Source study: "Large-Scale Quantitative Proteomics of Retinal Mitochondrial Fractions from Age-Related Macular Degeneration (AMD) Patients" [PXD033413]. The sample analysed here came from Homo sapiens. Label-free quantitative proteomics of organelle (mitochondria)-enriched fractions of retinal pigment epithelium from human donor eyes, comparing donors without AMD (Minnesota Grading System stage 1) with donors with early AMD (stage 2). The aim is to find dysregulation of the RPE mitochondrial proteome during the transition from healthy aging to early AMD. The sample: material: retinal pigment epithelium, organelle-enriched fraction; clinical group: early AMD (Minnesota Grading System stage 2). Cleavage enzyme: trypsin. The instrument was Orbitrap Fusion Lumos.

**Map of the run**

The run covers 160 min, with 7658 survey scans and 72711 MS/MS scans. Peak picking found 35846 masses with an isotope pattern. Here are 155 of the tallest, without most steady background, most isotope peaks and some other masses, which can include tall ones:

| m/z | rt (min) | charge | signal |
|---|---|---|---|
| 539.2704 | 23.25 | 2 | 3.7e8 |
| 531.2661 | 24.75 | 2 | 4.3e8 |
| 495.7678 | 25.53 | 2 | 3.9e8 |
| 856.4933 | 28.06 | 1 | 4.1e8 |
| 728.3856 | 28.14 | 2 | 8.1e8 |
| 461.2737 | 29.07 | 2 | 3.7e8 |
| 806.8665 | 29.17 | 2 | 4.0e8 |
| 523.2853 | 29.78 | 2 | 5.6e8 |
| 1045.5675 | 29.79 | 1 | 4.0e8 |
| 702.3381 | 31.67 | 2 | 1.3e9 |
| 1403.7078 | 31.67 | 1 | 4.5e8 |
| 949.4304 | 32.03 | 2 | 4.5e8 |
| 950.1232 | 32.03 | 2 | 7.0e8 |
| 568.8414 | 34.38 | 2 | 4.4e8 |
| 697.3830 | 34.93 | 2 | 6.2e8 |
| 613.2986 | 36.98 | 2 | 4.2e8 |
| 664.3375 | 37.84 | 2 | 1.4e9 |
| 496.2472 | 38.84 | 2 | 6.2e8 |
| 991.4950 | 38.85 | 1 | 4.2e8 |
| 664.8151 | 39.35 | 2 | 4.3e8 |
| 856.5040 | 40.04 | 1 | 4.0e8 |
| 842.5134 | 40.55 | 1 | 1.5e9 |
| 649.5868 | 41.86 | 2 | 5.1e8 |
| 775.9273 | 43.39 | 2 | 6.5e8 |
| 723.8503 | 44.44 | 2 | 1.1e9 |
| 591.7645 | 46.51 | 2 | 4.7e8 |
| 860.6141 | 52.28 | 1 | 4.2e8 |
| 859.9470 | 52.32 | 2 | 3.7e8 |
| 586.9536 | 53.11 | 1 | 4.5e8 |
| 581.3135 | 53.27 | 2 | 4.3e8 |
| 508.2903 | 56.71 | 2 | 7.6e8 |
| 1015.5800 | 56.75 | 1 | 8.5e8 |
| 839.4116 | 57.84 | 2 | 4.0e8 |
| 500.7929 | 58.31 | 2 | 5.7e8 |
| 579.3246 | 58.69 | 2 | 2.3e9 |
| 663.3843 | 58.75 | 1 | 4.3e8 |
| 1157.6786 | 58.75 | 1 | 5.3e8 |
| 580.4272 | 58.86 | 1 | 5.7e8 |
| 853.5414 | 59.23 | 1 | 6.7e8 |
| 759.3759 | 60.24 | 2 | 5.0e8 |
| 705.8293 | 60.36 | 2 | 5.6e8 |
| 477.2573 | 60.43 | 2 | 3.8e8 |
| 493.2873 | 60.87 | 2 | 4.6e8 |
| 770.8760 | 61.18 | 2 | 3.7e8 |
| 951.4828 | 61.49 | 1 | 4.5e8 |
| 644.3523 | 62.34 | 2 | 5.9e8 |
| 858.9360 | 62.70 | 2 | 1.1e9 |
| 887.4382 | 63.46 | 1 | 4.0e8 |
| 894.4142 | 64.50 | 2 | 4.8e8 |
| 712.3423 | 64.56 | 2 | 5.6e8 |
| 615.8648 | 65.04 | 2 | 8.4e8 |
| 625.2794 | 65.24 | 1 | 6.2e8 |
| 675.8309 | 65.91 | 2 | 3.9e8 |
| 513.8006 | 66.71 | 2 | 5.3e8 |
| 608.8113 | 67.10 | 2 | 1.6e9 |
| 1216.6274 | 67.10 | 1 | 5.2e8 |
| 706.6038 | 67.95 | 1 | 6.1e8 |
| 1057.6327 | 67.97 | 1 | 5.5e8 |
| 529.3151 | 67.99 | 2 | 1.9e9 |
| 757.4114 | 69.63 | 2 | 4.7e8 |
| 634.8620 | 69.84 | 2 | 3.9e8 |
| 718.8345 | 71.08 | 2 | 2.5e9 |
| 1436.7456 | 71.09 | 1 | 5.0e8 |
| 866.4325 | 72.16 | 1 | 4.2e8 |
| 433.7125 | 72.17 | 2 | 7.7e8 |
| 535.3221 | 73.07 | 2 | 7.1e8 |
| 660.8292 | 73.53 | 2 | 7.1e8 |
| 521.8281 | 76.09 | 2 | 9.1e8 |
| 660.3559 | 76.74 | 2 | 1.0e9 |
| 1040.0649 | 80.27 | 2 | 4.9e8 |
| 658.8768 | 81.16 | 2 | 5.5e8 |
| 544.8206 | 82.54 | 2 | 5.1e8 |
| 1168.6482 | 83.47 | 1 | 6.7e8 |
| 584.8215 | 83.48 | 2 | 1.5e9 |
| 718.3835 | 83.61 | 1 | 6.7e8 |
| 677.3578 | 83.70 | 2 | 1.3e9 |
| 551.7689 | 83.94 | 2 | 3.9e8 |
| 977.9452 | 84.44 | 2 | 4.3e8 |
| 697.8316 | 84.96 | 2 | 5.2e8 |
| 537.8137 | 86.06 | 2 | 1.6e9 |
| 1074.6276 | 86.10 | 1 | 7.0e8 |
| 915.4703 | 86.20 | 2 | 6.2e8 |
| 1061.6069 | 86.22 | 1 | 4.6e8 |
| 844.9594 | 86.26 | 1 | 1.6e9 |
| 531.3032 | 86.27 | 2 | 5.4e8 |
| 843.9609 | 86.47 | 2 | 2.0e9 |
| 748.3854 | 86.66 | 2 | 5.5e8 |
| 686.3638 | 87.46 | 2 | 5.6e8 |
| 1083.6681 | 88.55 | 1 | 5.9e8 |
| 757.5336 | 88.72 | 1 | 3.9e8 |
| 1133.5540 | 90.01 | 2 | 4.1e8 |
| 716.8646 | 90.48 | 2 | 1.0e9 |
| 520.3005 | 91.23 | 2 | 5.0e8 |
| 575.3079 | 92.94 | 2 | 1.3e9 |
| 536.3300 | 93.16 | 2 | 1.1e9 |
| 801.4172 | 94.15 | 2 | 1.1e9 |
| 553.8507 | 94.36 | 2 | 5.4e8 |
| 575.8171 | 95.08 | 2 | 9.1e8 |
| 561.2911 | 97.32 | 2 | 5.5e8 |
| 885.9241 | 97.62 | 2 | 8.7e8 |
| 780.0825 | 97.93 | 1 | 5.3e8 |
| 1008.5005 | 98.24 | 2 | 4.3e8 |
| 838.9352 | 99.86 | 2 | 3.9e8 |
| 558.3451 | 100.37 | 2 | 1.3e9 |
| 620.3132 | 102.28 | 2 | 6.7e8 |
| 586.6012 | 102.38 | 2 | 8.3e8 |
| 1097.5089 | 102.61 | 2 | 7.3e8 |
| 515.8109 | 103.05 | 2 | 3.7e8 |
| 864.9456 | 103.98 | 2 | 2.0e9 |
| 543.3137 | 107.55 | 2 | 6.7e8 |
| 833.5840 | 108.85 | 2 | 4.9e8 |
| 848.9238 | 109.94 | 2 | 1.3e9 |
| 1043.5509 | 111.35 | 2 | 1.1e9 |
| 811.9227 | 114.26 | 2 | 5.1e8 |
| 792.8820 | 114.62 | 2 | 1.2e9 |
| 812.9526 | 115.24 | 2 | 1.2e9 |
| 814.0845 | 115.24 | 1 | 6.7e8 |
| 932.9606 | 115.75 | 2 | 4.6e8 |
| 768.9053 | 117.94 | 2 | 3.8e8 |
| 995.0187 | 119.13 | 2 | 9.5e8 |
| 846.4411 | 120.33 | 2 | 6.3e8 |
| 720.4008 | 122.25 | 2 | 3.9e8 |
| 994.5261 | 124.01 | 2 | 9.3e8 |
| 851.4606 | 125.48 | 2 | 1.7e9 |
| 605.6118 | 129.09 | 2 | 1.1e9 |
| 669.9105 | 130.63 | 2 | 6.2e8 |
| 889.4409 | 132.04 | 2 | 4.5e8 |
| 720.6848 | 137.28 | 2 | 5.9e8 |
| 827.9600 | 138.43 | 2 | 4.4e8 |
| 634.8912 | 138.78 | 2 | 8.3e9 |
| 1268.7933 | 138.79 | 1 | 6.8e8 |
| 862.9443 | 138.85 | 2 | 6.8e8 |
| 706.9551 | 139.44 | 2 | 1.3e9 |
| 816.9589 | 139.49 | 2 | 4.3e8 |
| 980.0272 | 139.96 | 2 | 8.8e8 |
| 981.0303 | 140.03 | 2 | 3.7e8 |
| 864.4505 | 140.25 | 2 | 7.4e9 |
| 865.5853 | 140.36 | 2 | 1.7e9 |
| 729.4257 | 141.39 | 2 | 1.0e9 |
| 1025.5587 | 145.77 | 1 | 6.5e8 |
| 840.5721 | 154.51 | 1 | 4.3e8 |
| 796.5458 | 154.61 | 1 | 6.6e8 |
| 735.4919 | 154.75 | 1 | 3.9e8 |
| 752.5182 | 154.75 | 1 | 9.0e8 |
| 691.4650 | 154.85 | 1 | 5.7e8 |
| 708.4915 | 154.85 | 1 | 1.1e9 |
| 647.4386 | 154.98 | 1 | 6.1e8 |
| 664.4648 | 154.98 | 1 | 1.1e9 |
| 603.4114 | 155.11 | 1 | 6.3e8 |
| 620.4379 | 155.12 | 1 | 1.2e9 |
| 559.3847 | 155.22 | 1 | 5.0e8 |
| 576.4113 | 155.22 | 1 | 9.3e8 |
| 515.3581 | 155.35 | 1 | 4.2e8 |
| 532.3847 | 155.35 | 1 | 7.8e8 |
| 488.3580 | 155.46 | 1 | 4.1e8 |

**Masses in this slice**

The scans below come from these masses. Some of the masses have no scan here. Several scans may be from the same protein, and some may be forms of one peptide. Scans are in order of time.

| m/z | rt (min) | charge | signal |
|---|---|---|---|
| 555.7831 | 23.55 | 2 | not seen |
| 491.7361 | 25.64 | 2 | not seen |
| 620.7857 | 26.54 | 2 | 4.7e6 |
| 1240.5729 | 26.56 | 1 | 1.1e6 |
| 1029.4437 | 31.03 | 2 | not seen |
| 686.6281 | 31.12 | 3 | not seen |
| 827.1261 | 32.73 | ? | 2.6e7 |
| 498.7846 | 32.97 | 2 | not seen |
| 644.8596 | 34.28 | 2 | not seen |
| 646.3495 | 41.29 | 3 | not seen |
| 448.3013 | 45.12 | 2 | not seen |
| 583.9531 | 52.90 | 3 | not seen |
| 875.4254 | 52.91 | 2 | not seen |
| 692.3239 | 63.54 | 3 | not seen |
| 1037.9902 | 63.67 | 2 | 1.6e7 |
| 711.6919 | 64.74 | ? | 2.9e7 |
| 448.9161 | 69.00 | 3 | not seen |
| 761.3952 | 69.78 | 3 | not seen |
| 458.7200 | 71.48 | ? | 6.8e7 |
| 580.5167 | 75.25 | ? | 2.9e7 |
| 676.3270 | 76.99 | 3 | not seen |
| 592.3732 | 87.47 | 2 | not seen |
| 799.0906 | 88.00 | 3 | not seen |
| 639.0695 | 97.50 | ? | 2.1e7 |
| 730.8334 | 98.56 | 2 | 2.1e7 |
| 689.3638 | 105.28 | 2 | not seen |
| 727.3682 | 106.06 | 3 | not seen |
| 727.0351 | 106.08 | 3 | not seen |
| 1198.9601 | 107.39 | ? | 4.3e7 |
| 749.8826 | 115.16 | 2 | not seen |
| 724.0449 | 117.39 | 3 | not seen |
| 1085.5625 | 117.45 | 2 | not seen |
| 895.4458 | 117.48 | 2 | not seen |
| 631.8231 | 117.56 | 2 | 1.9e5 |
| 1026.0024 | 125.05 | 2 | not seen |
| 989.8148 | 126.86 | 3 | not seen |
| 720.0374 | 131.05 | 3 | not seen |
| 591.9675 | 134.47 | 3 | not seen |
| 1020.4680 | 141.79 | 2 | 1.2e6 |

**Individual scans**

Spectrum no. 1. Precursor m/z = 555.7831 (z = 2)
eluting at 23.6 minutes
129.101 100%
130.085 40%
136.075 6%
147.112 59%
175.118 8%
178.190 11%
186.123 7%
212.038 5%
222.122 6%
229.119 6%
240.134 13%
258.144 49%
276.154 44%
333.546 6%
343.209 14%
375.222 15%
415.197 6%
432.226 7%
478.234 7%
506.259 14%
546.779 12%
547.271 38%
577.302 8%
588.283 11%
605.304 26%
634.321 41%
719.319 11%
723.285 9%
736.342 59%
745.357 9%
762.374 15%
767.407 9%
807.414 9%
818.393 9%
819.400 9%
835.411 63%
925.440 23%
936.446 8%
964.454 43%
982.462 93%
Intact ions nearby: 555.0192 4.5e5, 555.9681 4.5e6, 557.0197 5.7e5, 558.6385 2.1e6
Interpreted peaks: 147.112 y1 +K, 276.154 y2 +E, 375.222 y3 +V, 506.259 y4 +M, 577.302 y5 +A, 634.321 y6 +G, 762.374 y7 +Q, 925.440 y8 +Y, 982.462 y9 +G, 186.123 b2 +KG, 605.304 b6, 736.342 b7 +M, 835.411 b8 +V, 964.454 b9 +E, 129.101 y1-H2O, 130.085 y1-NH3, 258.144 y2-H2O, 745.357 y7-NH3, 719.319 b7-NH3, 807.414 a8, 546.779 parent-H2O 2+, 547.271 parent-NH3 2+, 229.119 VE internal, 136.075 immonium Y
Proposed sequence: KGYQGAMVEK
Chance of being right: 99%
From: Rhodopsin kinase GRK1 (GRK1, Q15835)

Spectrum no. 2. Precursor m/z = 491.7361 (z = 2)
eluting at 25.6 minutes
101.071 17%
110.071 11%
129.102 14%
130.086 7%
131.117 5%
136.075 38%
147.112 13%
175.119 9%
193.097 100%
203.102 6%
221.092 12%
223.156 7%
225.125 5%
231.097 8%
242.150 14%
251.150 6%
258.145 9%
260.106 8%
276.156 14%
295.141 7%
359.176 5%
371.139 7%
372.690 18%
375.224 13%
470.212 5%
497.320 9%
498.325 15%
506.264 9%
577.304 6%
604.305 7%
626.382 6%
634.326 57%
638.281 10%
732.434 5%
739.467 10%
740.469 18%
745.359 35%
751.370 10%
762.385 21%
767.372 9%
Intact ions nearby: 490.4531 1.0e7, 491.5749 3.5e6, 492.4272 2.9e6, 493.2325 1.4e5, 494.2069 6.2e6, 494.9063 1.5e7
Relative to scan 1, the neutral mass is about 128.09 Da lighter. Shared peaks include that scan's y1, y2, y3, y4, y5, y6 and y7.
Interpreted peaks: 147.112 y1 +K, 276.156 y2 +E, 375.224 y3 +V, 506.264 y4 +M, 577.304 y5 +A, 634.326 y6 +G, 762.385 y7 +Q, 221.092 b2 +GY, 129.102 y1-H2O, 130.086 y1-NH3, 258.145 y2-H2O, 745.359 y7-NH3, 372.690 y7-H2O 2+, 193.097 a2, 260.106 GAM internal, 359.176 GAMV internal, 101.071 immonium Q, 136.075 immonium Y
Proposed sequence: GYQGAMVEK
Chance of being right: 99%
From: Rhodopsin kinase GRK1 (GRK1, Q15835)

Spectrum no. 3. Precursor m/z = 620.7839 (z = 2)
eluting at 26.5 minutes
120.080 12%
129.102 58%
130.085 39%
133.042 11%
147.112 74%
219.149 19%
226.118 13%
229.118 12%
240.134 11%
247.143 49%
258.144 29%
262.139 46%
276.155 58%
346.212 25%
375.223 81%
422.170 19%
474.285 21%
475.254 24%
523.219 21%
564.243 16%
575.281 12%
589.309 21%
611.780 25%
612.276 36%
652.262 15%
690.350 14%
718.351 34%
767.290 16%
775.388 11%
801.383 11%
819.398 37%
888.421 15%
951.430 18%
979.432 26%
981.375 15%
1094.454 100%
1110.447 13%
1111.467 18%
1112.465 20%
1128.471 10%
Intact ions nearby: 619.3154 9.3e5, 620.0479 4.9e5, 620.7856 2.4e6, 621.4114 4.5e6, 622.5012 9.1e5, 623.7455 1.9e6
Interpreted peaks: 147.112 y1 +K, 262.139 y2 +D, 422.170 y3 +C(cam), 523.219 y4 +T, 652.262 y5 +E, 767.290 y6 +D, 564.243 y9 2+ +GFR, 474.285 b4, 589.309 b5 +D, 718.351 b6 +E, 819.398 b7 +T, 979.432 b8 +C(cam), 1094.454 b9 +D, 129.102 y1-H2O, 130.085 y1-NH3, 1110.447 y9-NH3, 801.383 b7-H2O, 951.430 a8, 611.780 parent-H2O 2+, 612.276 parent-NH3 2+, 120.080 immonium F, 133.042 immonium C(cam)
Proposed sequence: LGFRDETC(cam)DK
Chance of being right: 99%
From: Rhodopsin kinase GRK1 (GRK1, Q15835)

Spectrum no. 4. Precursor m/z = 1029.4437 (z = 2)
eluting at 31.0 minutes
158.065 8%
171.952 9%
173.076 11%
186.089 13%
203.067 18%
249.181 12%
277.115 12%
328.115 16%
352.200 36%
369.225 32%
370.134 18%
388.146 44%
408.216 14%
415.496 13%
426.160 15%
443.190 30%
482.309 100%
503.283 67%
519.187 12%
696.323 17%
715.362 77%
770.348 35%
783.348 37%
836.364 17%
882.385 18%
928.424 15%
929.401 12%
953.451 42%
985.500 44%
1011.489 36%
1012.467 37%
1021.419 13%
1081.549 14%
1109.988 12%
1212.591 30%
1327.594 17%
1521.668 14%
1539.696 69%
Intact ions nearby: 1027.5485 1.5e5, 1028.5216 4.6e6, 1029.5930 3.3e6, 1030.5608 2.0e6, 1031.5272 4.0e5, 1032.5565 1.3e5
Interpreted peaks: 696.323 y8, 783.348 y9 +S, 953.451 y11 +GI, 1081.549 y12 +K, 1212.591 y13 +M, 1539.696 y16 +PDD, 770.348 y16 2+, 203.067 b2 +SD, 388.146 b4 +GQ, 519.187 b5 +M, 370.134 b4-H2O, 328.115 PDD internal
Proposed sequence: SDGQMPDDMKGISGGSSSSSK
Chance of being right: 99%
From: Rhodopsin kinase GRK1 (GRK1, Q15835)

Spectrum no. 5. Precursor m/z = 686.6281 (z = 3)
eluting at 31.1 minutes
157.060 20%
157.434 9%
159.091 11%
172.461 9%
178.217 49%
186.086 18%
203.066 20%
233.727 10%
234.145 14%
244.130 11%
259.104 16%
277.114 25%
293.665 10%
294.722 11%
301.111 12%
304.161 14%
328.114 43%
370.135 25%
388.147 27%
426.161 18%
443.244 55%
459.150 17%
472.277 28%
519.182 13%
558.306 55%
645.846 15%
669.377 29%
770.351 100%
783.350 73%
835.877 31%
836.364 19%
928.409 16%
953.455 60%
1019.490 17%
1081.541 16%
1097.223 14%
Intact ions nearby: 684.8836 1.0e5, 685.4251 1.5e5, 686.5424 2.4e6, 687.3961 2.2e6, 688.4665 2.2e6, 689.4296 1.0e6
The same neutral mass as scan 4, in a different charge state and at about the same time. The peaks in common include that scan's b2, b4, b5, y9, y11, y12 and y16 2+.
Interpreted peaks: 234.145 y2 +SK, 783.350 y9, 953.455 y11 +GI, 1081.541 y12 +K, 770.351 y16 2+, 835.877 y17 2+ +M, 928.409 y19 2+ +GQ, 203.066 b2 +SD, 388.147 b4 +GQ, 519.182 b5 +M, 370.135 b4-H2O, 186.086 GQ internal, 328.114 PDD internal, 459.150 MPDD internal
Proposed sequence: SDGQMPDDMKGISGGSSSSSK
Chance of being right: 90%
From: Rhodopsin kinase GRK1 (GRK1, Q15835)

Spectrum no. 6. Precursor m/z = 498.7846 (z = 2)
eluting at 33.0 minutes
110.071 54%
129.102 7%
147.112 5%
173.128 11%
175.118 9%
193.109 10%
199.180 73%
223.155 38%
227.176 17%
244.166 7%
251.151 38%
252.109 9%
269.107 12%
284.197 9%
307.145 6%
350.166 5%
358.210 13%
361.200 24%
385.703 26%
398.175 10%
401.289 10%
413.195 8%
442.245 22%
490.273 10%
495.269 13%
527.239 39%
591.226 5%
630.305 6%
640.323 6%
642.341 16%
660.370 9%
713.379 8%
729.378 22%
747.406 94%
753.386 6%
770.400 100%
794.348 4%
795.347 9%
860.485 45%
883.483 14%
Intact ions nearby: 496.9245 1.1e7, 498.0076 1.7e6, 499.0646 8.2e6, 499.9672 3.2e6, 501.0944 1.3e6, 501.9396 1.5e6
Interpreted peaks: 147.112 y1 +K, 244.166 y2 +P, 358.210 y3 +N, 495.269 y4 +H, 642.341 y5 +F, 713.379 y6 +A, 770.400 y7 +G, 385.703 y7 2+, 883.483 y8 +L, 442.245 y8 2+, 227.176 b2 +LL, 284.197 b3 +G, 129.102 y1-H2O, 199.180 a2, 490.273 parent-NH3 2+, 252.109 HN internal, 413.195 GAFH internal, 110.071 immonium H
Proposed sequence: LLGAFHNPK
Chance of being right: 99%
From: Isocitrate dehydrogenase [NAD] subunit alpha, mitochondrial (IDH3A, P50213)
Likely interfering peptide: HLSSGDLLR (2+), giving 175.118 y1, 251.151 b2, 401.289 y3, 660.370 y6, 747.406 y7, 860.485 y8

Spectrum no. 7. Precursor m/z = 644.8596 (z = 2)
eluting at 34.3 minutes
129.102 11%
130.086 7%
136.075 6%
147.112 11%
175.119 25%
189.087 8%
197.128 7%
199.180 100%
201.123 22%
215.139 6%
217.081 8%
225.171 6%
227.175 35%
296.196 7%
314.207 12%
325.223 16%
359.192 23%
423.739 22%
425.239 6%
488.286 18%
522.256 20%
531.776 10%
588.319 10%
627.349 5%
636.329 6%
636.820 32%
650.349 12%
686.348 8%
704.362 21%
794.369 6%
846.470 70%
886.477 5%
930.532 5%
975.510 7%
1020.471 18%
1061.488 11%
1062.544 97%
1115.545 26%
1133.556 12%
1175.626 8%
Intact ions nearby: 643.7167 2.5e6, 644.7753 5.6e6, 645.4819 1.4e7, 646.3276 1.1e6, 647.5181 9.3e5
Interpreted peaks: 147.112 y1 +K, 359.192 y3 +PD, 522.256 y4 +Y, 650.349 y5 +K, 846.470 y7 +PV, 423.739 y7 2+, 975.510 y8 +E, 1062.544 y9 +S, 531.776 y9 2+, 1175.626 y10 +I, 588.319 y10 2+, 227.175 b2 +II, 314.207 b3 +S, 930.532 b8, 129.102 y1-H2O, 130.086 y1-NH3, 296.196 b3-H2O, 425.239 b4-H2O, 199.180 a2, 189.087 SE-CO internal, 197.128 PV internal, 201.123 IS internal, 217.081 SE internal, 325.223 PVK internal, 488.286 PVKY internal, 136.075 immonium Y
Proposed sequence: IISEPVKYPDK
Chance of being right: 99%
From: Rhodopsin kinase GRK1 (GRK1, Q15835)

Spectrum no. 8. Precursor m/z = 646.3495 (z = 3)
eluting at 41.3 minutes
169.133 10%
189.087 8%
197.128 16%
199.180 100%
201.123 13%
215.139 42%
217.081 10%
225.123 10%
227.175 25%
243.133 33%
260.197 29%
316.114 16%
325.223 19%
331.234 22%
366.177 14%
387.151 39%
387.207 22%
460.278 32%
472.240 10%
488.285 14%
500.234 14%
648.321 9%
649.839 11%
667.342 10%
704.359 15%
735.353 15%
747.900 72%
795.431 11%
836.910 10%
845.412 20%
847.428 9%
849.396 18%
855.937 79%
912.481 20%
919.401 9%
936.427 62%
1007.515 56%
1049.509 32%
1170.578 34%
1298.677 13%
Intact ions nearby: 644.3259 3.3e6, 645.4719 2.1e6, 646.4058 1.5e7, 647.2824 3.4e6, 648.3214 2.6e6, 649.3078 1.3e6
Against scan 7, the neutral mass is about 648.32 Da heavier. Shared peaks include scan 7's b2. Shifted by that mass, divided by the ion's charge: scan 7's y1 to 795.431 (y7 here), y3 to 1007.515 (y9 here), y4 to 1170.578 (y10 here), y5 to 1298.677 (y11 here), y7 2+ to 747.900 (y13 2+ here).
Interpreted peaks: 667.342 y6, 795.431 y7 +K, 1007.515 y9 +PD, 1170.578 y10 +Y, 1298.677 y11 +K, 649.839 y11 2+, 747.900 y13 2+ +PV, 855.937 y15 2+ +SE, 912.481 y16 2+ +I, 227.175 b2 +II, 847.428 y15-NH3 2+, 199.180 a2, 169.133 PV-CO internal, 189.087 SE-CO internal, 197.128 PV internal, 201.123 IS internal, 217.081 SE internal, 325.223 PVK internal, 488.285 PVKY internal
Proposed sequence: IISEPVKYPDKFSQASK
Chance of being right: 99%
From: Rhodopsin kinase GRK1 (GRK1, Q15835)

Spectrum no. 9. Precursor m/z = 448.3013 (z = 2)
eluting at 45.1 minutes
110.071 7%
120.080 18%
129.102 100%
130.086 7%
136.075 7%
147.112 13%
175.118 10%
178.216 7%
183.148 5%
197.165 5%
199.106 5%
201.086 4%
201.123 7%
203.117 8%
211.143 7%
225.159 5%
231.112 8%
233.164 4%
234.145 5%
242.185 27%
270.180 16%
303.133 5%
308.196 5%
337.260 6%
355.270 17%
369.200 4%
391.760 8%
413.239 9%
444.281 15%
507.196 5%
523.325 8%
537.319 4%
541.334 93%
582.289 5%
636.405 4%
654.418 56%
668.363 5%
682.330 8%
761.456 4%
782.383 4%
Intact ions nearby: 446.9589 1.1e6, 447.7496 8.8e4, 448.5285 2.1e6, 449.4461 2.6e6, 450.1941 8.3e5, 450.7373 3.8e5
Interpreted peaks: 147.112 y1 +K, 234.145 y2 +S, 444.281 y4 +PL, 541.334 y5 +P, 654.418 y6 +L, 391.760 y7 2+ +K, 242.185 b2 +LK, 355.270 b3 +L, 129.102 y1-H2O, 130.086 y1-NH3, 523.325 y5-H2O, 636.405 y6-H2O, 225.159 b2-NH3, 337.260 b3-H2O, 183.148 LP-CO internal, 201.123 LS internal, 211.143 LP internal, 308.196 LPP internal
Proposed sequence: LKLPPLSK
Chance of being right: 99%
From: Rhodopsin kinase GRK1 (GRK1, Q15835)

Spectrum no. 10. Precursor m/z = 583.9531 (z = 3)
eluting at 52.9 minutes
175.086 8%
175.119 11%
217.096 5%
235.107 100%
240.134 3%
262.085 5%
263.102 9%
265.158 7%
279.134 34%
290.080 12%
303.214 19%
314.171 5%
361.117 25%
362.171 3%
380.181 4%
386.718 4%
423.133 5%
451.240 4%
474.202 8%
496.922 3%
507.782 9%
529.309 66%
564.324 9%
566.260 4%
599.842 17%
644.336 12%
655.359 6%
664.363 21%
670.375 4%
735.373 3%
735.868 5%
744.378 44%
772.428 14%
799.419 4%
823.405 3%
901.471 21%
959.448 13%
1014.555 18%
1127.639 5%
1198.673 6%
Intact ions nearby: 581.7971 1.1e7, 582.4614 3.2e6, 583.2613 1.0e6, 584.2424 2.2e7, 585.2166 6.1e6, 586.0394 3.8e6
Interpreted peaks: 175.119 y1 +R, 303.214 y2 +K, 529.309 y4 +PE, 265.158 y4 2+, 644.336 y5 +D, 772.428 y6 +K, 386.718 y6 2+, 901.471 y7 +E, 451.240 y7 2+, 1014.555 y8 +L, 507.782 y8 2+, 1127.639 y9 +L, 564.324 y9 2+, 1198.673 y10 +A, 599.842 y10 2+, 664.363 y11 2+ +E, 744.378 y12 2+ +C(cam), 263.102 b2 +DF, 423.133 b3 +C(cam), 655.359 y11-H2O 2+, 735.373 y12-H2O 2+, 735.868 y12-NH3 2+, 235.107 a2, 262.085 C(cam)E-CO internal, 290.080 C(cam)E internal, 314.171 EAL internal, 361.117 C(cam)EA internal, 474.202 C(cam)EAL internal
Proposed sequence: DFC(cam)EALLEKDPEKR
Chance of being right: 99%
From: Rhodopsin kinase GRK1 (GRK1, Q15835)

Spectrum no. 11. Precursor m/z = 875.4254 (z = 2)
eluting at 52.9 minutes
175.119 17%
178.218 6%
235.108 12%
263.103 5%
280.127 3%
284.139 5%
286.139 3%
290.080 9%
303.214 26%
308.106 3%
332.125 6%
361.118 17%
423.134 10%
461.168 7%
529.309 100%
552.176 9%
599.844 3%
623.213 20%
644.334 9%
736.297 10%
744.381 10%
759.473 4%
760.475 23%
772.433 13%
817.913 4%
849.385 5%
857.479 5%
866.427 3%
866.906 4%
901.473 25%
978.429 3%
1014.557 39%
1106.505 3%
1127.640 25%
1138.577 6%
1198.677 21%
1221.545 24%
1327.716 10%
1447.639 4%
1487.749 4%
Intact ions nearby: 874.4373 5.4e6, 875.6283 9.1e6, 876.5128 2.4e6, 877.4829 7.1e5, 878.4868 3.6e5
Same neutral mass as scan 10, at another charge and at about the same time. The peaks in common include scan 10's y5, y6, y7, y8, y9, y10, y10 2+ and y12 2+.
Interpreted peaks: 175.119 y1 +R, 303.214 y2 +K, 529.309 y4 +PE, 644.334 y5 +D, 772.433 y6 +K, 901.473 y7 +E, 1014.557 y8 +L, 1127.640 y9 +L, 1198.677 y10 +A, 599.844 y10 2+, 1327.716 y11 +E, 1487.749 y12 +C(cam), 744.381 y12 2+, 817.913 y13 2+ +F, 263.103 b2 +DF, 423.134 b3 +C(cam), 552.176 b4 +E, 623.213 b5 +A, 736.297 b6 +L, 849.385 b7 +L, 978.429 b8 +E, 1221.545 b10 +KD, 1447.639 b12 +PE, 235.108 a2, 866.427 parent-H2O 2+, 866.906 parent-NH3 2+, 290.080 C(cam)E internal, 308.106 FC(cam) internal, 361.118 C(cam)EA internal
Proposed sequence: DFC(cam)EALLEKDPEKR
Chance of being right: 99%
From: Rhodopsin kinase GRK1 (GRK1, Q15835)

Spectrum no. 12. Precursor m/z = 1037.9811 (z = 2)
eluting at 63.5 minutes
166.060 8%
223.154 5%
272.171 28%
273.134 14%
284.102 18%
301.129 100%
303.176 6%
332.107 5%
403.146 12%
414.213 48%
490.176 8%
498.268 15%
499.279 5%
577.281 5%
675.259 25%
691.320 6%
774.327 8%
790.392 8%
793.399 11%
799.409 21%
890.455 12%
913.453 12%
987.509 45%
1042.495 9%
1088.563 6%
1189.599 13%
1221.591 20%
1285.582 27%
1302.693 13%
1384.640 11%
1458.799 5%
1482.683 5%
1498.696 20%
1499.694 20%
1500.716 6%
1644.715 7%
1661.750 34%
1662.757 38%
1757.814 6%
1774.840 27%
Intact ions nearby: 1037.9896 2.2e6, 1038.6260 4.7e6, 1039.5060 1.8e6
Interpreted peaks: 272.171 y2 +PR, 498.268 y4 +PE, 799.409 y7 +PGF, 913.453 y8 +N, 1042.495 y9 +E, 1285.582 y11 +NE, 1384.640 y12 +V, 1498.696 y13 +N, 1661.750 y14 +Y, 1774.840 y15 +I, 301.129 b2 +YH, 414.213 b3 +I, 577.281 b4 +Y, 691.320 b5 +N, 790.392 b6 +V, 1644.715 y14-NH3, 1757.814 y15-NH3, 273.134 a2, 1499.694 y13 M+1, 1662.757 y14 M+1
Proposed sequence: YHIYNVNEENPGFPEPR
Chance of being right: 99%
From: Rhodopsin kinase GRK1 (GRK1, Q15835)

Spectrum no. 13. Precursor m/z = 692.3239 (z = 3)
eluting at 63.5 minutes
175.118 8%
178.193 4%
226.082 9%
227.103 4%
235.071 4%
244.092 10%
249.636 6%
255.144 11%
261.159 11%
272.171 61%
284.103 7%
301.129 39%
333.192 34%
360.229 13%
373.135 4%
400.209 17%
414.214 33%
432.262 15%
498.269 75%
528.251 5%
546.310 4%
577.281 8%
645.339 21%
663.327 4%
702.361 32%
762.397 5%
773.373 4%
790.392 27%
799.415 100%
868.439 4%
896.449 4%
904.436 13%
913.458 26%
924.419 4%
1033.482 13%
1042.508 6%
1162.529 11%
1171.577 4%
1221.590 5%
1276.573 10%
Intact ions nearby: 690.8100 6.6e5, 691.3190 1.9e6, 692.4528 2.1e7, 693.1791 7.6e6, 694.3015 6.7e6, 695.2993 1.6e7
Same neutral mass as scan 12, at another charge and at about the same time. Recurring here: scan 12's b3, b4, b6, y2, y4, y7, y8 and y9.
Interpreted peaks: 175.118 y1 +R, 272.171 y2 +P, 498.269 y4 +PE, 249.636 y4 2+, 645.339 y5 +F, 702.361 y6 +G, 799.415 y7 +P, 400.209 y7 2+, 913.458 y8 +N, 1042.508 y9 +E, 301.129 b2 +YH, 414.214 b3 +I, 577.281 b4 +Y, 790.392 b6 +NV, 904.436 b7 +N, 1033.482 b8 +E, 1162.529 b9 +E, 1276.573 b10 +N, 255.144 y2-NH3, 896.449 y8-NH3, 773.373 b6-NH3, 762.397 a6, 226.082 NE-H2O internal, 227.103 PE internal, 244.092 NE internal, 373.135 NEE internal, 528.251 PGFPE internal
Proposed sequence: YHIYNVNEENPGFPEPR
Chance of being right: 99%
From: Rhodopsin kinase GRK1 (GRK1, Q15835)

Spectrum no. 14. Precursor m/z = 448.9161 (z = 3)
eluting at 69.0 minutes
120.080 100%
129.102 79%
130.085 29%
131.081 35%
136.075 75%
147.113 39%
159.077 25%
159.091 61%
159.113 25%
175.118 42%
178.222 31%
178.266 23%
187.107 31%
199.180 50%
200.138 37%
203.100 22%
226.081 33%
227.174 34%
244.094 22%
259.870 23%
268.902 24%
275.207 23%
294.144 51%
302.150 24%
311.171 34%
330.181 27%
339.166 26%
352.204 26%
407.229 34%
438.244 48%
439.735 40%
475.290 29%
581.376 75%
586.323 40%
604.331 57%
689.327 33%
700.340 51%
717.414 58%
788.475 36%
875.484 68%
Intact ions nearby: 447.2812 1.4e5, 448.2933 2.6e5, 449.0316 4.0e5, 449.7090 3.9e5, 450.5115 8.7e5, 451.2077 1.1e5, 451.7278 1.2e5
Interpreted peaks: 147.113 y1 +K, 275.207 y2 +K, 475.290 y4 +EA, 604.331 y5 +E, 717.414 y6 +L, 875.484 y8 +SA, 438.244 y8 2+, 244.094 b2 +EN, 129.102 y1-H2O, 130.085 y1-NH3, 586.323 y5-H2O, 226.081 b2-H2O, 339.166 b3-H2O
Proposed sequence: ENLISALEEAKK
Chance of being right: 99%
From: Trifunctional purine biosynthetic protein adenosine-3 (GART, P22102)

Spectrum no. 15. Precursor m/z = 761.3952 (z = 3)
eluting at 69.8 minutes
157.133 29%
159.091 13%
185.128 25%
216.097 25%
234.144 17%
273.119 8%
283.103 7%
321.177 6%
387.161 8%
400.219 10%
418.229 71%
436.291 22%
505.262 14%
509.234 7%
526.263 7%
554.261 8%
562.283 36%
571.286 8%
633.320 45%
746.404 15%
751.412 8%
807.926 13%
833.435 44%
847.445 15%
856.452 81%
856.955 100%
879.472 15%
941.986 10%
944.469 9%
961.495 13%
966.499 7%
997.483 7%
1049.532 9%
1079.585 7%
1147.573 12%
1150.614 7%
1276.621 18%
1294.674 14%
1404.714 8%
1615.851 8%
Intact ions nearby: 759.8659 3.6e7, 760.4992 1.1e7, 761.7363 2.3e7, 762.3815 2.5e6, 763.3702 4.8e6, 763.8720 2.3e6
Interpreted peaks: 234.144 y2 +SK, 321.177 y3 +S, 418.229 y4 +P, 505.262 y5 +S, 562.283 y6 +G, 633.320 y7 +A, 746.404 y8 +L, 833.435 y9 +S, 961.495 y10 +Q, 1147.573 y11 +W, 1276.621 y12 +E, 1404.714 y13 +K, 807.926 y15 2+ +PL, 856.452 y16 2+ +P, 941.986 y18 2+ +GN, 1049.532 y20 2+ +SQ, 185.128 b2 +LA, 400.219 b4 +SQ, 571.286 b6 +GN, 944.469 y10-NH3, 847.445 y16-H2O 2+, 554.261 b6-NH3, 157.133 a2, 216.097 SQ internal, 273.119 SQG internal, 387.161 SQGN internal, 436.291 PPLK internal, 751.412 PPLKEW internal, 159.091 immonium W, 856.955 y16 2+ M+1
Proposed sequence: LASQGNPPLKEWQSLAGSPSSK
Chance of being right: 99%
From: Peroxisomal bifunctional enzyme (EHHADH, Q08426)

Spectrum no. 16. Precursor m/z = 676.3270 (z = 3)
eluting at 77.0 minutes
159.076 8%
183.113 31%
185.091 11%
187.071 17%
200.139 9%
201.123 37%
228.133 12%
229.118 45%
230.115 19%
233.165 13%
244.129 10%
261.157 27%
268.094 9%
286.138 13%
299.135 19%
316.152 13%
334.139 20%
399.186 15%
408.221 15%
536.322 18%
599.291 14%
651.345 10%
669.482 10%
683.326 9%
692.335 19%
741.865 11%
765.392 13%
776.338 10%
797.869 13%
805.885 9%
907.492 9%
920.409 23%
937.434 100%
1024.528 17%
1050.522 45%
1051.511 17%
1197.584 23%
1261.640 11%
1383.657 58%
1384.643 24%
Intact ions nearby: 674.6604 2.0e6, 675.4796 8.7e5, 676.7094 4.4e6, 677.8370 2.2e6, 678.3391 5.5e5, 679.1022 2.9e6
Interpreted peaks: 261.157 y2 +NK, 408.221 y3 +F, 536.322 y4 +K, 651.345 y5 +D, 765.392 y6 +N, 937.434 y8 +GD, 1050.522 y9 +L, 1197.584 y10 +F, 599.291 y10 2+, 1383.657 y12 +GE, 692.335 y12 2+, 741.865 y13 2+ +V, 805.885 y14 2+ +Q, 229.118 b2 +LD, 316.152 b3 +S, 244.129 y2-NH3, 920.409 y8-NH3, 399.186 b4-H2O, 683.326 b7-H2O, 201.123 a2, 159.076 GE-CO internal, 187.071 GE internal, 200.139 QV-CO internal, 228.133 QV internal, 230.115 TQ internal, 286.138 VGE internal, 334.139 GEF internal
Proposed sequence: LDSTQVGEFLGDNDKFNK
Chance of being right: 99%
From: Brefeldin A-inhibited guanine nucleotide-exchange protein 1 (ARFGEF1, Q9Y6D6)

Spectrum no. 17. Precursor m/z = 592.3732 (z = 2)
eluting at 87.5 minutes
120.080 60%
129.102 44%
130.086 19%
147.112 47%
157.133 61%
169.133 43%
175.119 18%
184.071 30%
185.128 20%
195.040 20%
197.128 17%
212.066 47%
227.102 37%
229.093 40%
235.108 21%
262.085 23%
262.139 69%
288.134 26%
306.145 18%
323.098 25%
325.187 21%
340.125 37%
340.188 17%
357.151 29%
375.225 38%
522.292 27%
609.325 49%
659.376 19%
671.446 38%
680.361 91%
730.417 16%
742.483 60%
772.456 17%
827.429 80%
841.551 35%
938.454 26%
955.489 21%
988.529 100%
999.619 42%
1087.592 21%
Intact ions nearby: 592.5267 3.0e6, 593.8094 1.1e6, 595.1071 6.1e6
Interpreted peaks: 147.112 y1 +K, 671.446 y7, 742.483 y8 +A, 841.551 y9 +V, 999.619 y11 +GT, 185.128 b2 +AL, 129.102 y1-H2O, 130.086 y1-NH3, 325.187 b4-H2O, 157.133 a2
Proposed sequence: ALGTVAGAAVLLK
Chance of being right: 90%
From: Retinol dehydrogenase 13 (RDH13, Q8NBN7)

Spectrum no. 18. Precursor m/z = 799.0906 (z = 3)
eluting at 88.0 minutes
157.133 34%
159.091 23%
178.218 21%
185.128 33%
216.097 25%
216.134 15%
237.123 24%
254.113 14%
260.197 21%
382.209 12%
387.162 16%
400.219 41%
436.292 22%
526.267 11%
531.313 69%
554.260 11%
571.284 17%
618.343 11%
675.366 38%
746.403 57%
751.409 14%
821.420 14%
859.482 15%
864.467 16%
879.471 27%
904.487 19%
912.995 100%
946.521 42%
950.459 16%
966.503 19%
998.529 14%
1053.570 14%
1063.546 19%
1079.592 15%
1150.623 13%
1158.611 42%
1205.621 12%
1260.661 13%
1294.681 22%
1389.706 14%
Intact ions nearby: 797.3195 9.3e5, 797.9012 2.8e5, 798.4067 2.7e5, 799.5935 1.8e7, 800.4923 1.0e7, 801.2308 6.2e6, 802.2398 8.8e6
Compared with scan 15, the neutral mass is about 113.09 Da heavier. Recurring here: scan 15's b2, b4 and b6. Moved by the same mass: that scan's y4 to 531.313 (y5 here), y5 to 618.343 (y6 here), y6 to 675.366 (y7 here), y7 to 746.403 (y8 here), y8 to 859.482 (y9 here).
Interpreted peaks: 260.197 y2 +KL, 531.313 y5 +PSS, 618.343 y6 +S, 675.366 y7 +G, 746.403 y8 +A, 859.482 y9 +L, 946.521 y10 +S, 1260.661 y12 +WQ, 1389.706 y13 +E, 864.467 y16 2+ +PLK, 912.995 y17 2+ +P, 998.529 y19 2+ +GN, 185.128 b2 +LA, 400.219 b4 +SQ, 571.284 b6 +GN, 904.487 y17-NH3 2+, 382.209 b4-H2O, 554.260 b6-NH3, 157.133 a2, 216.097 SQ internal, 216.134 SK internal, 387.162 SQGN internal, 436.292 PPLK internal, 751.409 PPLKEW internal, 159.091 immonium W
Proposed sequence: LASQGNPPLKEWQSLAGSPSSKL
Chance of being right: 99%
From: Peroxisomal bifunctional enzyme (EHHADH, Q08426)

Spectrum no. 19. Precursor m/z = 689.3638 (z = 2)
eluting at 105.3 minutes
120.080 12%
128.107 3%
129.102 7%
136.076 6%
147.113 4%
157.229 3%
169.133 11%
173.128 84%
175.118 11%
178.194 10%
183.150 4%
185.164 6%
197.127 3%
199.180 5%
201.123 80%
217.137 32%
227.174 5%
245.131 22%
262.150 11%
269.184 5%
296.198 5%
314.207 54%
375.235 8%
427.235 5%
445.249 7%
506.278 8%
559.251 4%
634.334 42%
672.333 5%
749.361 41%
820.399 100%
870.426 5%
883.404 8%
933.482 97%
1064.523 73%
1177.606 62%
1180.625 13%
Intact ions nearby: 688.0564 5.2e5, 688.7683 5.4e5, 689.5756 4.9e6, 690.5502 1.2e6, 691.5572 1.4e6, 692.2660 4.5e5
Interpreted peaks: 175.118 y1 +R, 262.150 y2 +S, 375.235 y3 +I, 506.278 y4 +M, 634.334 y5 +Q, 749.361 y6 +D, 820.399 y7 +A, 933.482 y8 +L, 1064.523 y9 +M, 1177.606 y10 +L, 201.123 b2 +TV, 314.207 b3 +L, 445.249 b4 +M, 296.198 b3-H2O, 427.235 b4-H2O, 173.128 a2, 217.137 LM-CO internal, 245.131 LM internal
Proposed sequence: TVLMLADQMISR
Chance of being right: 99%
From: Casein kinase I isoform alpha (CSNK1A1, P48729) (or a close relative)

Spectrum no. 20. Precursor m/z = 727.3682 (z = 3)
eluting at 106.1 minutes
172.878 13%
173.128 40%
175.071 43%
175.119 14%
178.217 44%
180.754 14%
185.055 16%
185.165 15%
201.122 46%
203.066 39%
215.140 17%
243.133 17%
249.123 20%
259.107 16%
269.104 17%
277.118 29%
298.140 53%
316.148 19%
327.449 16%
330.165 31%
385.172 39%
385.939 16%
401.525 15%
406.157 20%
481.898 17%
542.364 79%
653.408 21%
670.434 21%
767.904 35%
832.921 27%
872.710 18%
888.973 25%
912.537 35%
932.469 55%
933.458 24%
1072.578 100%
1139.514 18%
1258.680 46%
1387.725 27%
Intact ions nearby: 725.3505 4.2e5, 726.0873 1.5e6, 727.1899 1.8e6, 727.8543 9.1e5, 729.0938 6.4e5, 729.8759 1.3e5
Interpreted peaks: 542.364 y5, 670.434 y6 +Q, 912.537 y8 +LE, 1072.578 y9 +C(cam), 1258.680 y11 +SV, 1387.725 y12 +E, 767.904 y13 2+ +F, 888.973 y15 2+ +LE, 932.469 y16 2+ +S, 203.066 b2 +DS, 316.148 b3 +L, 653.408 y6-NH3, 185.055 b2-H2O, 298.140 b3-H2O, 385.172 b4-H2O, 175.071 a2, 173.128 SL-CO internal, 201.122 SL internal, 215.140 LE-CO internal, 243.133 LE internal, 249.123 EF-CO internal, 259.107 EF-H2O internal, 277.118 EF internal, 330.165 SLE internal, 406.157 EFE internal
Proposed sequence: DSLSLEFESVC(cam)LEQPIGKK at M+1
Chance of being right: 99%
From: Rhodopsin kinase GRK1 (GRK1, Q15835)

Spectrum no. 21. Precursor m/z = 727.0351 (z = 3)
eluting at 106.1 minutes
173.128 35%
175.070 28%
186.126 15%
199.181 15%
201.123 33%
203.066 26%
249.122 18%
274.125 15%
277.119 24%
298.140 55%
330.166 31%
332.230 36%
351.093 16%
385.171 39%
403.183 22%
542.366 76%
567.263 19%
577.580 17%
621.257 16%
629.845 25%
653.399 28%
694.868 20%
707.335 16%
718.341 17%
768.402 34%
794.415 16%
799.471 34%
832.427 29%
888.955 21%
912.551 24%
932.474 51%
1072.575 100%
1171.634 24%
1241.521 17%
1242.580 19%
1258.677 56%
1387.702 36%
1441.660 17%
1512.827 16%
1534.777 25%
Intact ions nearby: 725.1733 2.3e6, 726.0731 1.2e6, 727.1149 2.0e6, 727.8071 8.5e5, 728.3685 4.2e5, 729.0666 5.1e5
Interpreted peaks: 332.230 y3 +GKK, 542.366 y5 +PI, 799.471 y7 +EQ, 912.551 y8 +L, 1072.575 y9 +C(cam), 1171.634 y10 +V, 1258.677 y11 +S, 629.845 y11 2+, 1387.702 y12 +E, 1534.777 y13 +F, 832.427 y14 2+ +E, 888.955 y15 2+ +L, 932.474 y16 2+ +S, 203.066 b2 +DS, 403.183 b4 +LS, 653.399 y6-NH3, 298.140 b3-H2O, 385.171 b4-H2O, 175.070 a2, 173.128 SL-CO internal, 201.123 SL internal, 249.122 EF-CO internal, 277.119 EF internal, 330.166 SLE internal
Proposed sequence: DSLSLEFESVC(cam)LEQPIGKK
Chance of being right: 99%
From: Rhodopsin kinase GRK1 (GRK1, Q15835)

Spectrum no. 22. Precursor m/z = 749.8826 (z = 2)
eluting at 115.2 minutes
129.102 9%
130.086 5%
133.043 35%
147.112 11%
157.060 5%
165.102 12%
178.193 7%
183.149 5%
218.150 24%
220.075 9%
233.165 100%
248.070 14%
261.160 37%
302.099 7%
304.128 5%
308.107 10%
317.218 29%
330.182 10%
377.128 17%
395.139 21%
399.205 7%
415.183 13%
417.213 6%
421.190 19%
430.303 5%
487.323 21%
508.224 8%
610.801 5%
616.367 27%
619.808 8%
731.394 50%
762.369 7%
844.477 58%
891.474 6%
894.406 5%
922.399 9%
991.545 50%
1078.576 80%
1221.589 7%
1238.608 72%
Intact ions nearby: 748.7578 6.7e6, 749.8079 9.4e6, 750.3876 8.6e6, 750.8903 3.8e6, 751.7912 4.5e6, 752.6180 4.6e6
Interpreted peaks: 147.112 y1 +K, 218.150 y2 +A, 317.218 y3 +V, 430.303 y4 +I, 487.323 y5 +G, 616.367 y6 +E, 731.394 y7 +D, 844.477 y8 +L, 991.545 y9 +F, 1078.576 y10 +S, 1238.608 y11 +C(cam), 619.808 y11 2+, 261.160 b2 +LF, 421.190 b3 +C(cam), 508.224 b4 +S, 129.102 y1-H2O, 130.086 y1-NH3, 1221.589 y11-NH3, 610.801 y11-H2O 2+, 233.165 a2, 220.075 C(cam)S-CO internal, 248.070 C(cam)S internal, 302.099 DEG internal, 308.107 FC(cam) internal, 377.128 FC(cam)S-H2O internal, 395.139 FC(cam)S internal, 415.183 LDEG internal, 133.043 immonium C(cam)
Proposed sequence: LFC(cam)SFLDEGIVAK
Chance of being right: 99%
From: Rhodopsin kinase GRK1 (GRK1, Q15835)

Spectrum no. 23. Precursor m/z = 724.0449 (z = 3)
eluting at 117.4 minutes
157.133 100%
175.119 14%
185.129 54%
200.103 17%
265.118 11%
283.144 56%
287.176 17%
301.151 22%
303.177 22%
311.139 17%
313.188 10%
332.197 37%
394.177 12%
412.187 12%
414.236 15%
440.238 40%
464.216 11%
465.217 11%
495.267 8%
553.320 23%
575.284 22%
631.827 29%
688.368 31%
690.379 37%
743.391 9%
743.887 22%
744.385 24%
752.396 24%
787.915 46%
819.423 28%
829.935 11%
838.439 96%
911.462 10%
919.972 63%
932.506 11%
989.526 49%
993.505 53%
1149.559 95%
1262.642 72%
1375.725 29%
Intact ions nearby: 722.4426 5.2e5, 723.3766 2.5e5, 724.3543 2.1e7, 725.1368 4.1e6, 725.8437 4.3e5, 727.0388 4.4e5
Interpreted peaks: 175.119 y1 +R, 303.177 y2 +Q, 440.238 y3 +H, 553.320 y4 +L, 690.379 y5 +H, 819.423 y6 +E, 932.506 y7 +L, 989.526 y8 +G, 1149.559 y9 +C(cam), 575.284 y9 2+, 1262.642 y10 +I, 631.827 y10 2+, 1375.725 y11 +I, 688.368 y11 2+, 752.396 y12 2+ +Q, 787.915 y13 2+ +A, 838.439 y14 2+ +T, 919.972 y15 2+ +Y, 993.505 y16 2+ +F, 185.129 b2 +AL, 332.197 b3 +F, 743.391 y12-H2O 2+, 743.887 y12-NH3 2+, 911.462 y15-NH3 2+, 157.133 a2, 200.103 AQ internal, 265.118 YT internal, 283.144 FY-CO internal, 301.151 TAQ internal, 311.139 FY internal, 313.188 AQI internal, 394.177 FYT-H2O internal, 412.187 FYT internal, 414.236 TAQI internal, 464.216 YTAQ internal, 744.385 y12-NH3 2+ M+1
Proposed sequence: ALFYTAQIIC(cam)GLEHLHQR
Chance of being right: 99%
From: Rhodopsin kinase GRK1 (GRK1, Q15835)

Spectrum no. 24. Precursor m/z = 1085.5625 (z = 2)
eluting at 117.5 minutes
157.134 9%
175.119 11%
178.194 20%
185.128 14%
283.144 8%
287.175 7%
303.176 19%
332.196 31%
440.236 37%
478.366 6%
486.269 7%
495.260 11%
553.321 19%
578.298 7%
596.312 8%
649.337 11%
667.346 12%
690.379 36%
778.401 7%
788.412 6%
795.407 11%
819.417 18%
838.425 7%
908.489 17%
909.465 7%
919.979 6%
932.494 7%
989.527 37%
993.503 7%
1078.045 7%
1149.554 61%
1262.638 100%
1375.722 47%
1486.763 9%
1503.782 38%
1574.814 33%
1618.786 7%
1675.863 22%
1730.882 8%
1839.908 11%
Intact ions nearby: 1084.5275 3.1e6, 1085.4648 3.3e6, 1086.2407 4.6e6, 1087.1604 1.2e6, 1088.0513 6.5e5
The same neutral mass as scan 23, at another charge and at about the same time. Shared peaks include scan 23's y7, y8, y9, y10, y11, y14 2+, y15 2+ and y16 2+.
Interpreted peaks: 175.119 y1 +R, 303.176 y2 +Q, 440.236 y3 +H, 553.321 y4 +L, 690.379 y5 +H, 819.417 y6 +E, 932.494 y7 +L, 989.527 y8 +G, 1149.554 y9 +C(cam), 1262.638 y10 +I, 1375.722 y11 +I, 1503.782 y12 +Q, 1574.814 y13 +A, 1675.863 y14 +T, 838.425 y14 2+, 919.979 y15 2+ +Y, 993.503 y16 2+ +F, 185.128 b2 +AL, 332.196 b3 +F, 495.260 b4 +Y, 596.312 b5 +T, 667.346 b6 +A, 795.407 b7 +Q, 908.489 b8 +I, 1730.882 b15, 1486.763 y12-NH3, 578.298 b5-H2O, 649.337 b6-H2O, 157.134 a2
Proposed sequence: ALFYTAQIIC(cam)GLEHLHQR
Chance of being right: 99%
From: Rhodopsin kinase GRK1 (GRK1, Q15835)

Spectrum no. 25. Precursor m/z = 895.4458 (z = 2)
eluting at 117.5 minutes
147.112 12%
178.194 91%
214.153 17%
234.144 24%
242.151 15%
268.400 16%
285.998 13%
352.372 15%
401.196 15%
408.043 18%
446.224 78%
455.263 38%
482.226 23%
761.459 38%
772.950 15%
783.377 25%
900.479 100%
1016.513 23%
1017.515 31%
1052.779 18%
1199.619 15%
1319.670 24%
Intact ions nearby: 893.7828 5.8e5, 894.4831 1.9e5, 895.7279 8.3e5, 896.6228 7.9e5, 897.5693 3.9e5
Interpreted peaks: 147.112 y1 +K, 234.144 y2 +S, 446.224 y4 +PD, 900.479 y8, 242.151 b2 +QL, 482.226 b5-NH3, 214.153 a2, 455.263 PPFI internal
Proposed sequence: QLEAGMLM(ox)PPFIPDSK
Chance of being right: 50%
Also possible: QLEAGM(ox)LMPPFIPDSK - 40%
From: Rhodopsin kinase GRK1 (GRK1, Q15835)

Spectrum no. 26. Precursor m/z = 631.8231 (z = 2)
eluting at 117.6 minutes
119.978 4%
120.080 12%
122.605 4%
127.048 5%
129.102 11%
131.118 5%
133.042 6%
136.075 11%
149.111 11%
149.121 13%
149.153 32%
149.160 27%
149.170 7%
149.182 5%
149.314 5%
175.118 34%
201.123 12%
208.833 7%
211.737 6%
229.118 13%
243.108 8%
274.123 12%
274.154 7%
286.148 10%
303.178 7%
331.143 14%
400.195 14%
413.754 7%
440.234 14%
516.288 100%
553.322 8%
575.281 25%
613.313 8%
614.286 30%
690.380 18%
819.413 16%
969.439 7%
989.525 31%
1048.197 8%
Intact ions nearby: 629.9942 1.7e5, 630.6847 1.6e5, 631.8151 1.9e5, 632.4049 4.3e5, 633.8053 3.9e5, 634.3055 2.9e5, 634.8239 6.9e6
Against scan 24, this peptide measures about 907.48 Da lighter. The peaks in common include that scan's y1, y2, y3, y4, y5, y6 and y8.
Interpreted peaks: 175.118 y1 +R, 303.178 y2 +Q, 440.234 y3 +H, 553.322 y4 +L, 690.380 y5 +H, 819.413 y6 +E, 989.525 y8 +GL, 575.281 y9 2+ +C(cam), 274.123 b2 +IC(cam), 331.143 b3 +G, 286.148 y2-NH3, 133.042 immonium C(cam)
Proposed sequence: IC(cam)GLEHLHQR
Chance of being right: 99%
From: Rhodopsin kinase GRK1 (GRK1, Q15835)

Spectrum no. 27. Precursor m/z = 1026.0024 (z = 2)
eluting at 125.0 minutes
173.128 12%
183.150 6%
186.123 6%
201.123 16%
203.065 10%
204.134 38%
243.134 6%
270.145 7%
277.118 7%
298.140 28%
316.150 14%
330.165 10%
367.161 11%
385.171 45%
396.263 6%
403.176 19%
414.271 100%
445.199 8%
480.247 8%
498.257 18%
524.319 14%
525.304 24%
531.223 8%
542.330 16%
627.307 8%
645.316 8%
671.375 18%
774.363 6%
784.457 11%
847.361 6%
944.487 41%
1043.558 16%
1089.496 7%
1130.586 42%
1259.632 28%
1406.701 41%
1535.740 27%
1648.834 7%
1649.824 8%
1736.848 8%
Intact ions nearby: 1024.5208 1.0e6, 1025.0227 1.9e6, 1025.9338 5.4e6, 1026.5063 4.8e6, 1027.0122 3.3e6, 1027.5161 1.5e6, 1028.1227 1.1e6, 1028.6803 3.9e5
Compared with scan 21, this peptide measures about 128.09 Da lighter. Shared peaks include scan 21's b2. Moved by the same mass: that scan's y3 to 204.134 (y2 here), y5 to 414.271 (y4 here), y7 to 671.375 (y6 here), y8 to 784.457 (y7 here), y9 to 944.487 (y8 here).
Interpreted peaks: 204.134 y2 +GK, 414.271 y4 +PI, 542.330 y5 +Q, 671.375 y6 +E, 784.457 y7 +L, 944.487 y8 +C(cam), 1043.558 y9 +V, 1130.586 y10 +S, 1259.632 y11 +E, 1406.701 y12 +F, 1535.740 y13 +E, 1648.834 y14 +L, 203.065 b2 +DS, 316.150 b3 +L, 645.316 b6 +SLE, 186.123 y2-H2O, 396.263 y4-H2O, 525.304 y5-NH3, 298.140 b3-H2O, 385.171 b4-H2O, 498.257 b5-H2O, 627.307 b6-H2O, 774.363 b7-H2O, 173.128 SL-CO internal, 201.123 SL internal, 243.134 LE internal, 277.118 EF internal, 330.165 SLE internal, 531.223 C(cam)LEQ internal, 1649.824 y14 M+1
Proposed sequence: DSLSLEFESVC(cam)LEQPIGK
Chance of being right: 99%
From: Rhodopsin kinase GRK1 (GRK1, Q15835)

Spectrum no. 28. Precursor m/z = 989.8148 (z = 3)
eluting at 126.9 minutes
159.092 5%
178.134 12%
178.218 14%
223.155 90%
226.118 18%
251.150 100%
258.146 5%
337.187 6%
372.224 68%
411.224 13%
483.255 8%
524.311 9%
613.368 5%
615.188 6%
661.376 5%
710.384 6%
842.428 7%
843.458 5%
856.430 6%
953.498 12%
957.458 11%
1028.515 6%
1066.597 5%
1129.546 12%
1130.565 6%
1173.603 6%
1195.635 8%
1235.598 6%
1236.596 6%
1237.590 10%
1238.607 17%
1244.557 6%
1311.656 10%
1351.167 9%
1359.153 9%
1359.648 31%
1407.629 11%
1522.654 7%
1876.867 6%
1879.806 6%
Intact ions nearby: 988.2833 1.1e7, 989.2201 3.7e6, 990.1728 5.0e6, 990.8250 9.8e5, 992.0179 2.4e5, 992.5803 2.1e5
Interpreted peaks: 372.224 y3 +PQK, 613.368 y5 +LQ, 842.428 y7 +ND, 957.458 y8 +D, 1028.515 y9 +A, 1129.546 y10 +T, 1244.557 y11 +D, 1407.629 y12 +Y, 1522.654 y13 +D, 1879.806 y16 +DIE, 1359.153 y23 2+, 251.150 b2 +HL, 661.376 b6, 258.146 y2-NH3, 483.255 y4-NH3, 710.384 y6-H2O, 223.155 a2, 226.118 QP internal, 411.224 PALE internal, 524.311 PALEL internal, 159.092 immonium W
Proposed sequence: HLPALELWKDIEDYDTADNDLQPQK
Chance of being right: 99%
From: Rhodopsin kinase GRK1 (GRK1, Q15835)

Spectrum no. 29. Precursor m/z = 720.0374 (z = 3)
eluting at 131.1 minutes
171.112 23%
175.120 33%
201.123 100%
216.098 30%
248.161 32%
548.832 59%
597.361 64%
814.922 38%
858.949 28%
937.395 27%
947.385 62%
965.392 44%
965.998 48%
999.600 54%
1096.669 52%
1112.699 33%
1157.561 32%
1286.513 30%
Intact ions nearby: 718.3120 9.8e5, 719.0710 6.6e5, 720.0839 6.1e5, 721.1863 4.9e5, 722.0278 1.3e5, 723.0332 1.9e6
Interpreted peaks: none made
Proposed sequence: no reliable match

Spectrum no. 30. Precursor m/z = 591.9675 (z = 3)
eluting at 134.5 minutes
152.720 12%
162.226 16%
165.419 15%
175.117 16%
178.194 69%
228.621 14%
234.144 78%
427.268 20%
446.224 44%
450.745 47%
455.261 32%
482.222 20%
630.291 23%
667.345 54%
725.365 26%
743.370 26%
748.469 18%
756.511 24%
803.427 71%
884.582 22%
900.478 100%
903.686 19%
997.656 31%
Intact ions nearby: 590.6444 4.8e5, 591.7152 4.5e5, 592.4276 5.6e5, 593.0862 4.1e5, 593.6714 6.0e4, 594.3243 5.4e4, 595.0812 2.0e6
Interpreted peaks: 234.144 y2 +SK, 446.224 y4 +PD, 803.427 y7 +PFI, 900.478 y8 +P, 450.745 y8 2+, 630.291 b6, 743.370 b7 +L, 482.222 b5-NH3, 725.365 b7-H2O, 455.261 PPFI internal, 667.345 PPFIPD internal
Proposed sequence: QLEAGMLMPPFIPDSK
Chance of being right: 90%
From: Rhodopsin kinase GRK1 (GRK1, Q15835)

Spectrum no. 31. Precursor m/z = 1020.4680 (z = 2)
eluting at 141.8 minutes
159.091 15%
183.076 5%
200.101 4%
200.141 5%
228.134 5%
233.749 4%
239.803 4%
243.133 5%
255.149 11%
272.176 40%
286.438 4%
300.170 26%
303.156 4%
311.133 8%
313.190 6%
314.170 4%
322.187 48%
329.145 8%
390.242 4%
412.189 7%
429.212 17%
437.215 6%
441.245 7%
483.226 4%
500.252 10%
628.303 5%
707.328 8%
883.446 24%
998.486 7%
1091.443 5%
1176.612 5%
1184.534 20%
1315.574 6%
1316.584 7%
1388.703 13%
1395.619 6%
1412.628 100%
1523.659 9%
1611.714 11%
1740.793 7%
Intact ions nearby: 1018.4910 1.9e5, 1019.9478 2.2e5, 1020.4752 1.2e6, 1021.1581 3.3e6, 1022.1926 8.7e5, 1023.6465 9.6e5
Interpreted peaks: 322.187 y2 +FR, 437.215 y3 +D, 883.446 y6 +WFL, 1184.534 y9 +GED, 1315.574 y10 +M, 1412.628 y11 +P, 1611.714 y13 +AQ, 300.170 b2 +WL, 429.212 b3 +E, 500.252 b4 +A, 628.303 b5 +Q, 1523.659 y12-NH3, 272.176 a2, 200.101 AQ internal, 243.133 LE internal, 311.133 EAQ-H2O internal, 314.170 LEA internal, 329.145 EAQ internal, 159.091 immonium W, 1316.584 y10 M+1
Proposed sequence: WLEAQPMGEDWFLDFR
Chance of being right: 99%
From: Rhodopsin kinase GRK1 (GRK1, Q15835)

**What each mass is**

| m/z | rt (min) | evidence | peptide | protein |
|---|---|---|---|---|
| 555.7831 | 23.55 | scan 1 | KGYQGAMVEK | GRK1 |
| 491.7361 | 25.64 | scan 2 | GYQGAMVEK | GRK1 |
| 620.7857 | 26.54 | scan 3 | LGFRDETC(cam)DK | GRK1 |
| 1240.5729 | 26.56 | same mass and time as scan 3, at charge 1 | LGFRDETC(cam)DK | GRK1 |
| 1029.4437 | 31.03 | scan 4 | SDGQMPDDMKGISGGSSSSSK | GRK1 |
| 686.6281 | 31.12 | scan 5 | SDGQMPDDMKGISGGSSSSSK | GRK1 |
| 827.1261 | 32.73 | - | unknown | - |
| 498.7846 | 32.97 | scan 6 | LLGAFHNPK | IDH3A |
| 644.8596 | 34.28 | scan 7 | IISEPVKYPDK | GRK1 |
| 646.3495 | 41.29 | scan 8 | IISEPVKYPDKFSQASK | GRK1 |
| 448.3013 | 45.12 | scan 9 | LKLPPLSK | GRK1 |
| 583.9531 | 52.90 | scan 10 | DFC(cam)EALLEKDPEKR | GRK1 |
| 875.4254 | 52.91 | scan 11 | DFC(cam)EALLEKDPEKR | GRK1 |
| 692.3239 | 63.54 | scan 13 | YHIYNVNEENPGFPEPR | GRK1 |
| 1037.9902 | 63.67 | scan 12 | YHIYNVNEENPGFPEPR | GRK1 |
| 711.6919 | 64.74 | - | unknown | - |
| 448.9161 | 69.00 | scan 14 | ENLISALEEAKK | GART |
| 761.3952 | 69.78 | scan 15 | LASQGNPPLKEWQSLAGSPSSK | EHHADH |
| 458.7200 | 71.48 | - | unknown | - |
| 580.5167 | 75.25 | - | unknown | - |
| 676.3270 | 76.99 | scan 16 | LDSTQVGEFLGDNDKFNK | ARFGEF1 |
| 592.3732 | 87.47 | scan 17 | ALGTVAGAAVLLK | RDH13 |
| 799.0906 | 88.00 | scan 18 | LASQGNPPLKEWQSLAGSPSSKL | EHHADH |
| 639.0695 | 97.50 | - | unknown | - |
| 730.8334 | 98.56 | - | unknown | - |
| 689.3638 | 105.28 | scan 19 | TVLMLADQMISR | CSNK1A1 (or a close relative) |
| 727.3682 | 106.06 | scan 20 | DSLSLEFESVC(cam)LEQPIGKK at M+1 | GRK1 |
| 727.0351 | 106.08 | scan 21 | DSLSLEFESVC(cam)LEQPIGKK | GRK1 |
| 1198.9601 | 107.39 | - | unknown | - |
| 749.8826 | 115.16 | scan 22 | LFC(cam)SFLDEGIVAK | GRK1 |
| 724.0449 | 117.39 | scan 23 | ALFYTAQIIC(cam)GLEHLHQR | GRK1 |
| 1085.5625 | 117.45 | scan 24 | ALFYTAQIIC(cam)GLEHLHQR | GRK1 |
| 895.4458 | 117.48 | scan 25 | QLEAGMLM(ox)PPFIPDSK (site uncertain) | GRK1 |
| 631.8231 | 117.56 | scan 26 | IC(cam)GLEHLHQR | GRK1 |
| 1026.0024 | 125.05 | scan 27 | DSLSLEFESVC(cam)LEQPIGK | GRK1 |
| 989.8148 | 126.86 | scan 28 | HLPALELWKDIEDYDTADNDLQPQK | GRK1 |
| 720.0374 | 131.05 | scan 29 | unknown | - |
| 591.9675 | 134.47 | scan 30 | QLEAGMLMPPFIPDSK | GRK1 |
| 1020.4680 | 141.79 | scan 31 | WLEAQPMGEDWFLDFR | GRK1 |

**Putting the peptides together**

- Scans 1, 2, 3, 4, 5, 7, 8, 9, 10, 11, 12, 13, 20, 21, 22, 23, 24, 25, 26, 27, 28, 30 and 31: 17 peptides of Rhodopsin kinase GRK1 (GRK1, Q15835). These scans cover residues 39-46, 52-70, 82-106, 121-133, 179-194, 230-239, 277-311, 408-448, 462-477 and 536-556 of its 563 residues.
- Scans 15 and 18: 2 peptides of Peroxisomal bifunctional enzyme (EHHADH, Q08426). These scans cover residues 701-723 of its 723 residues.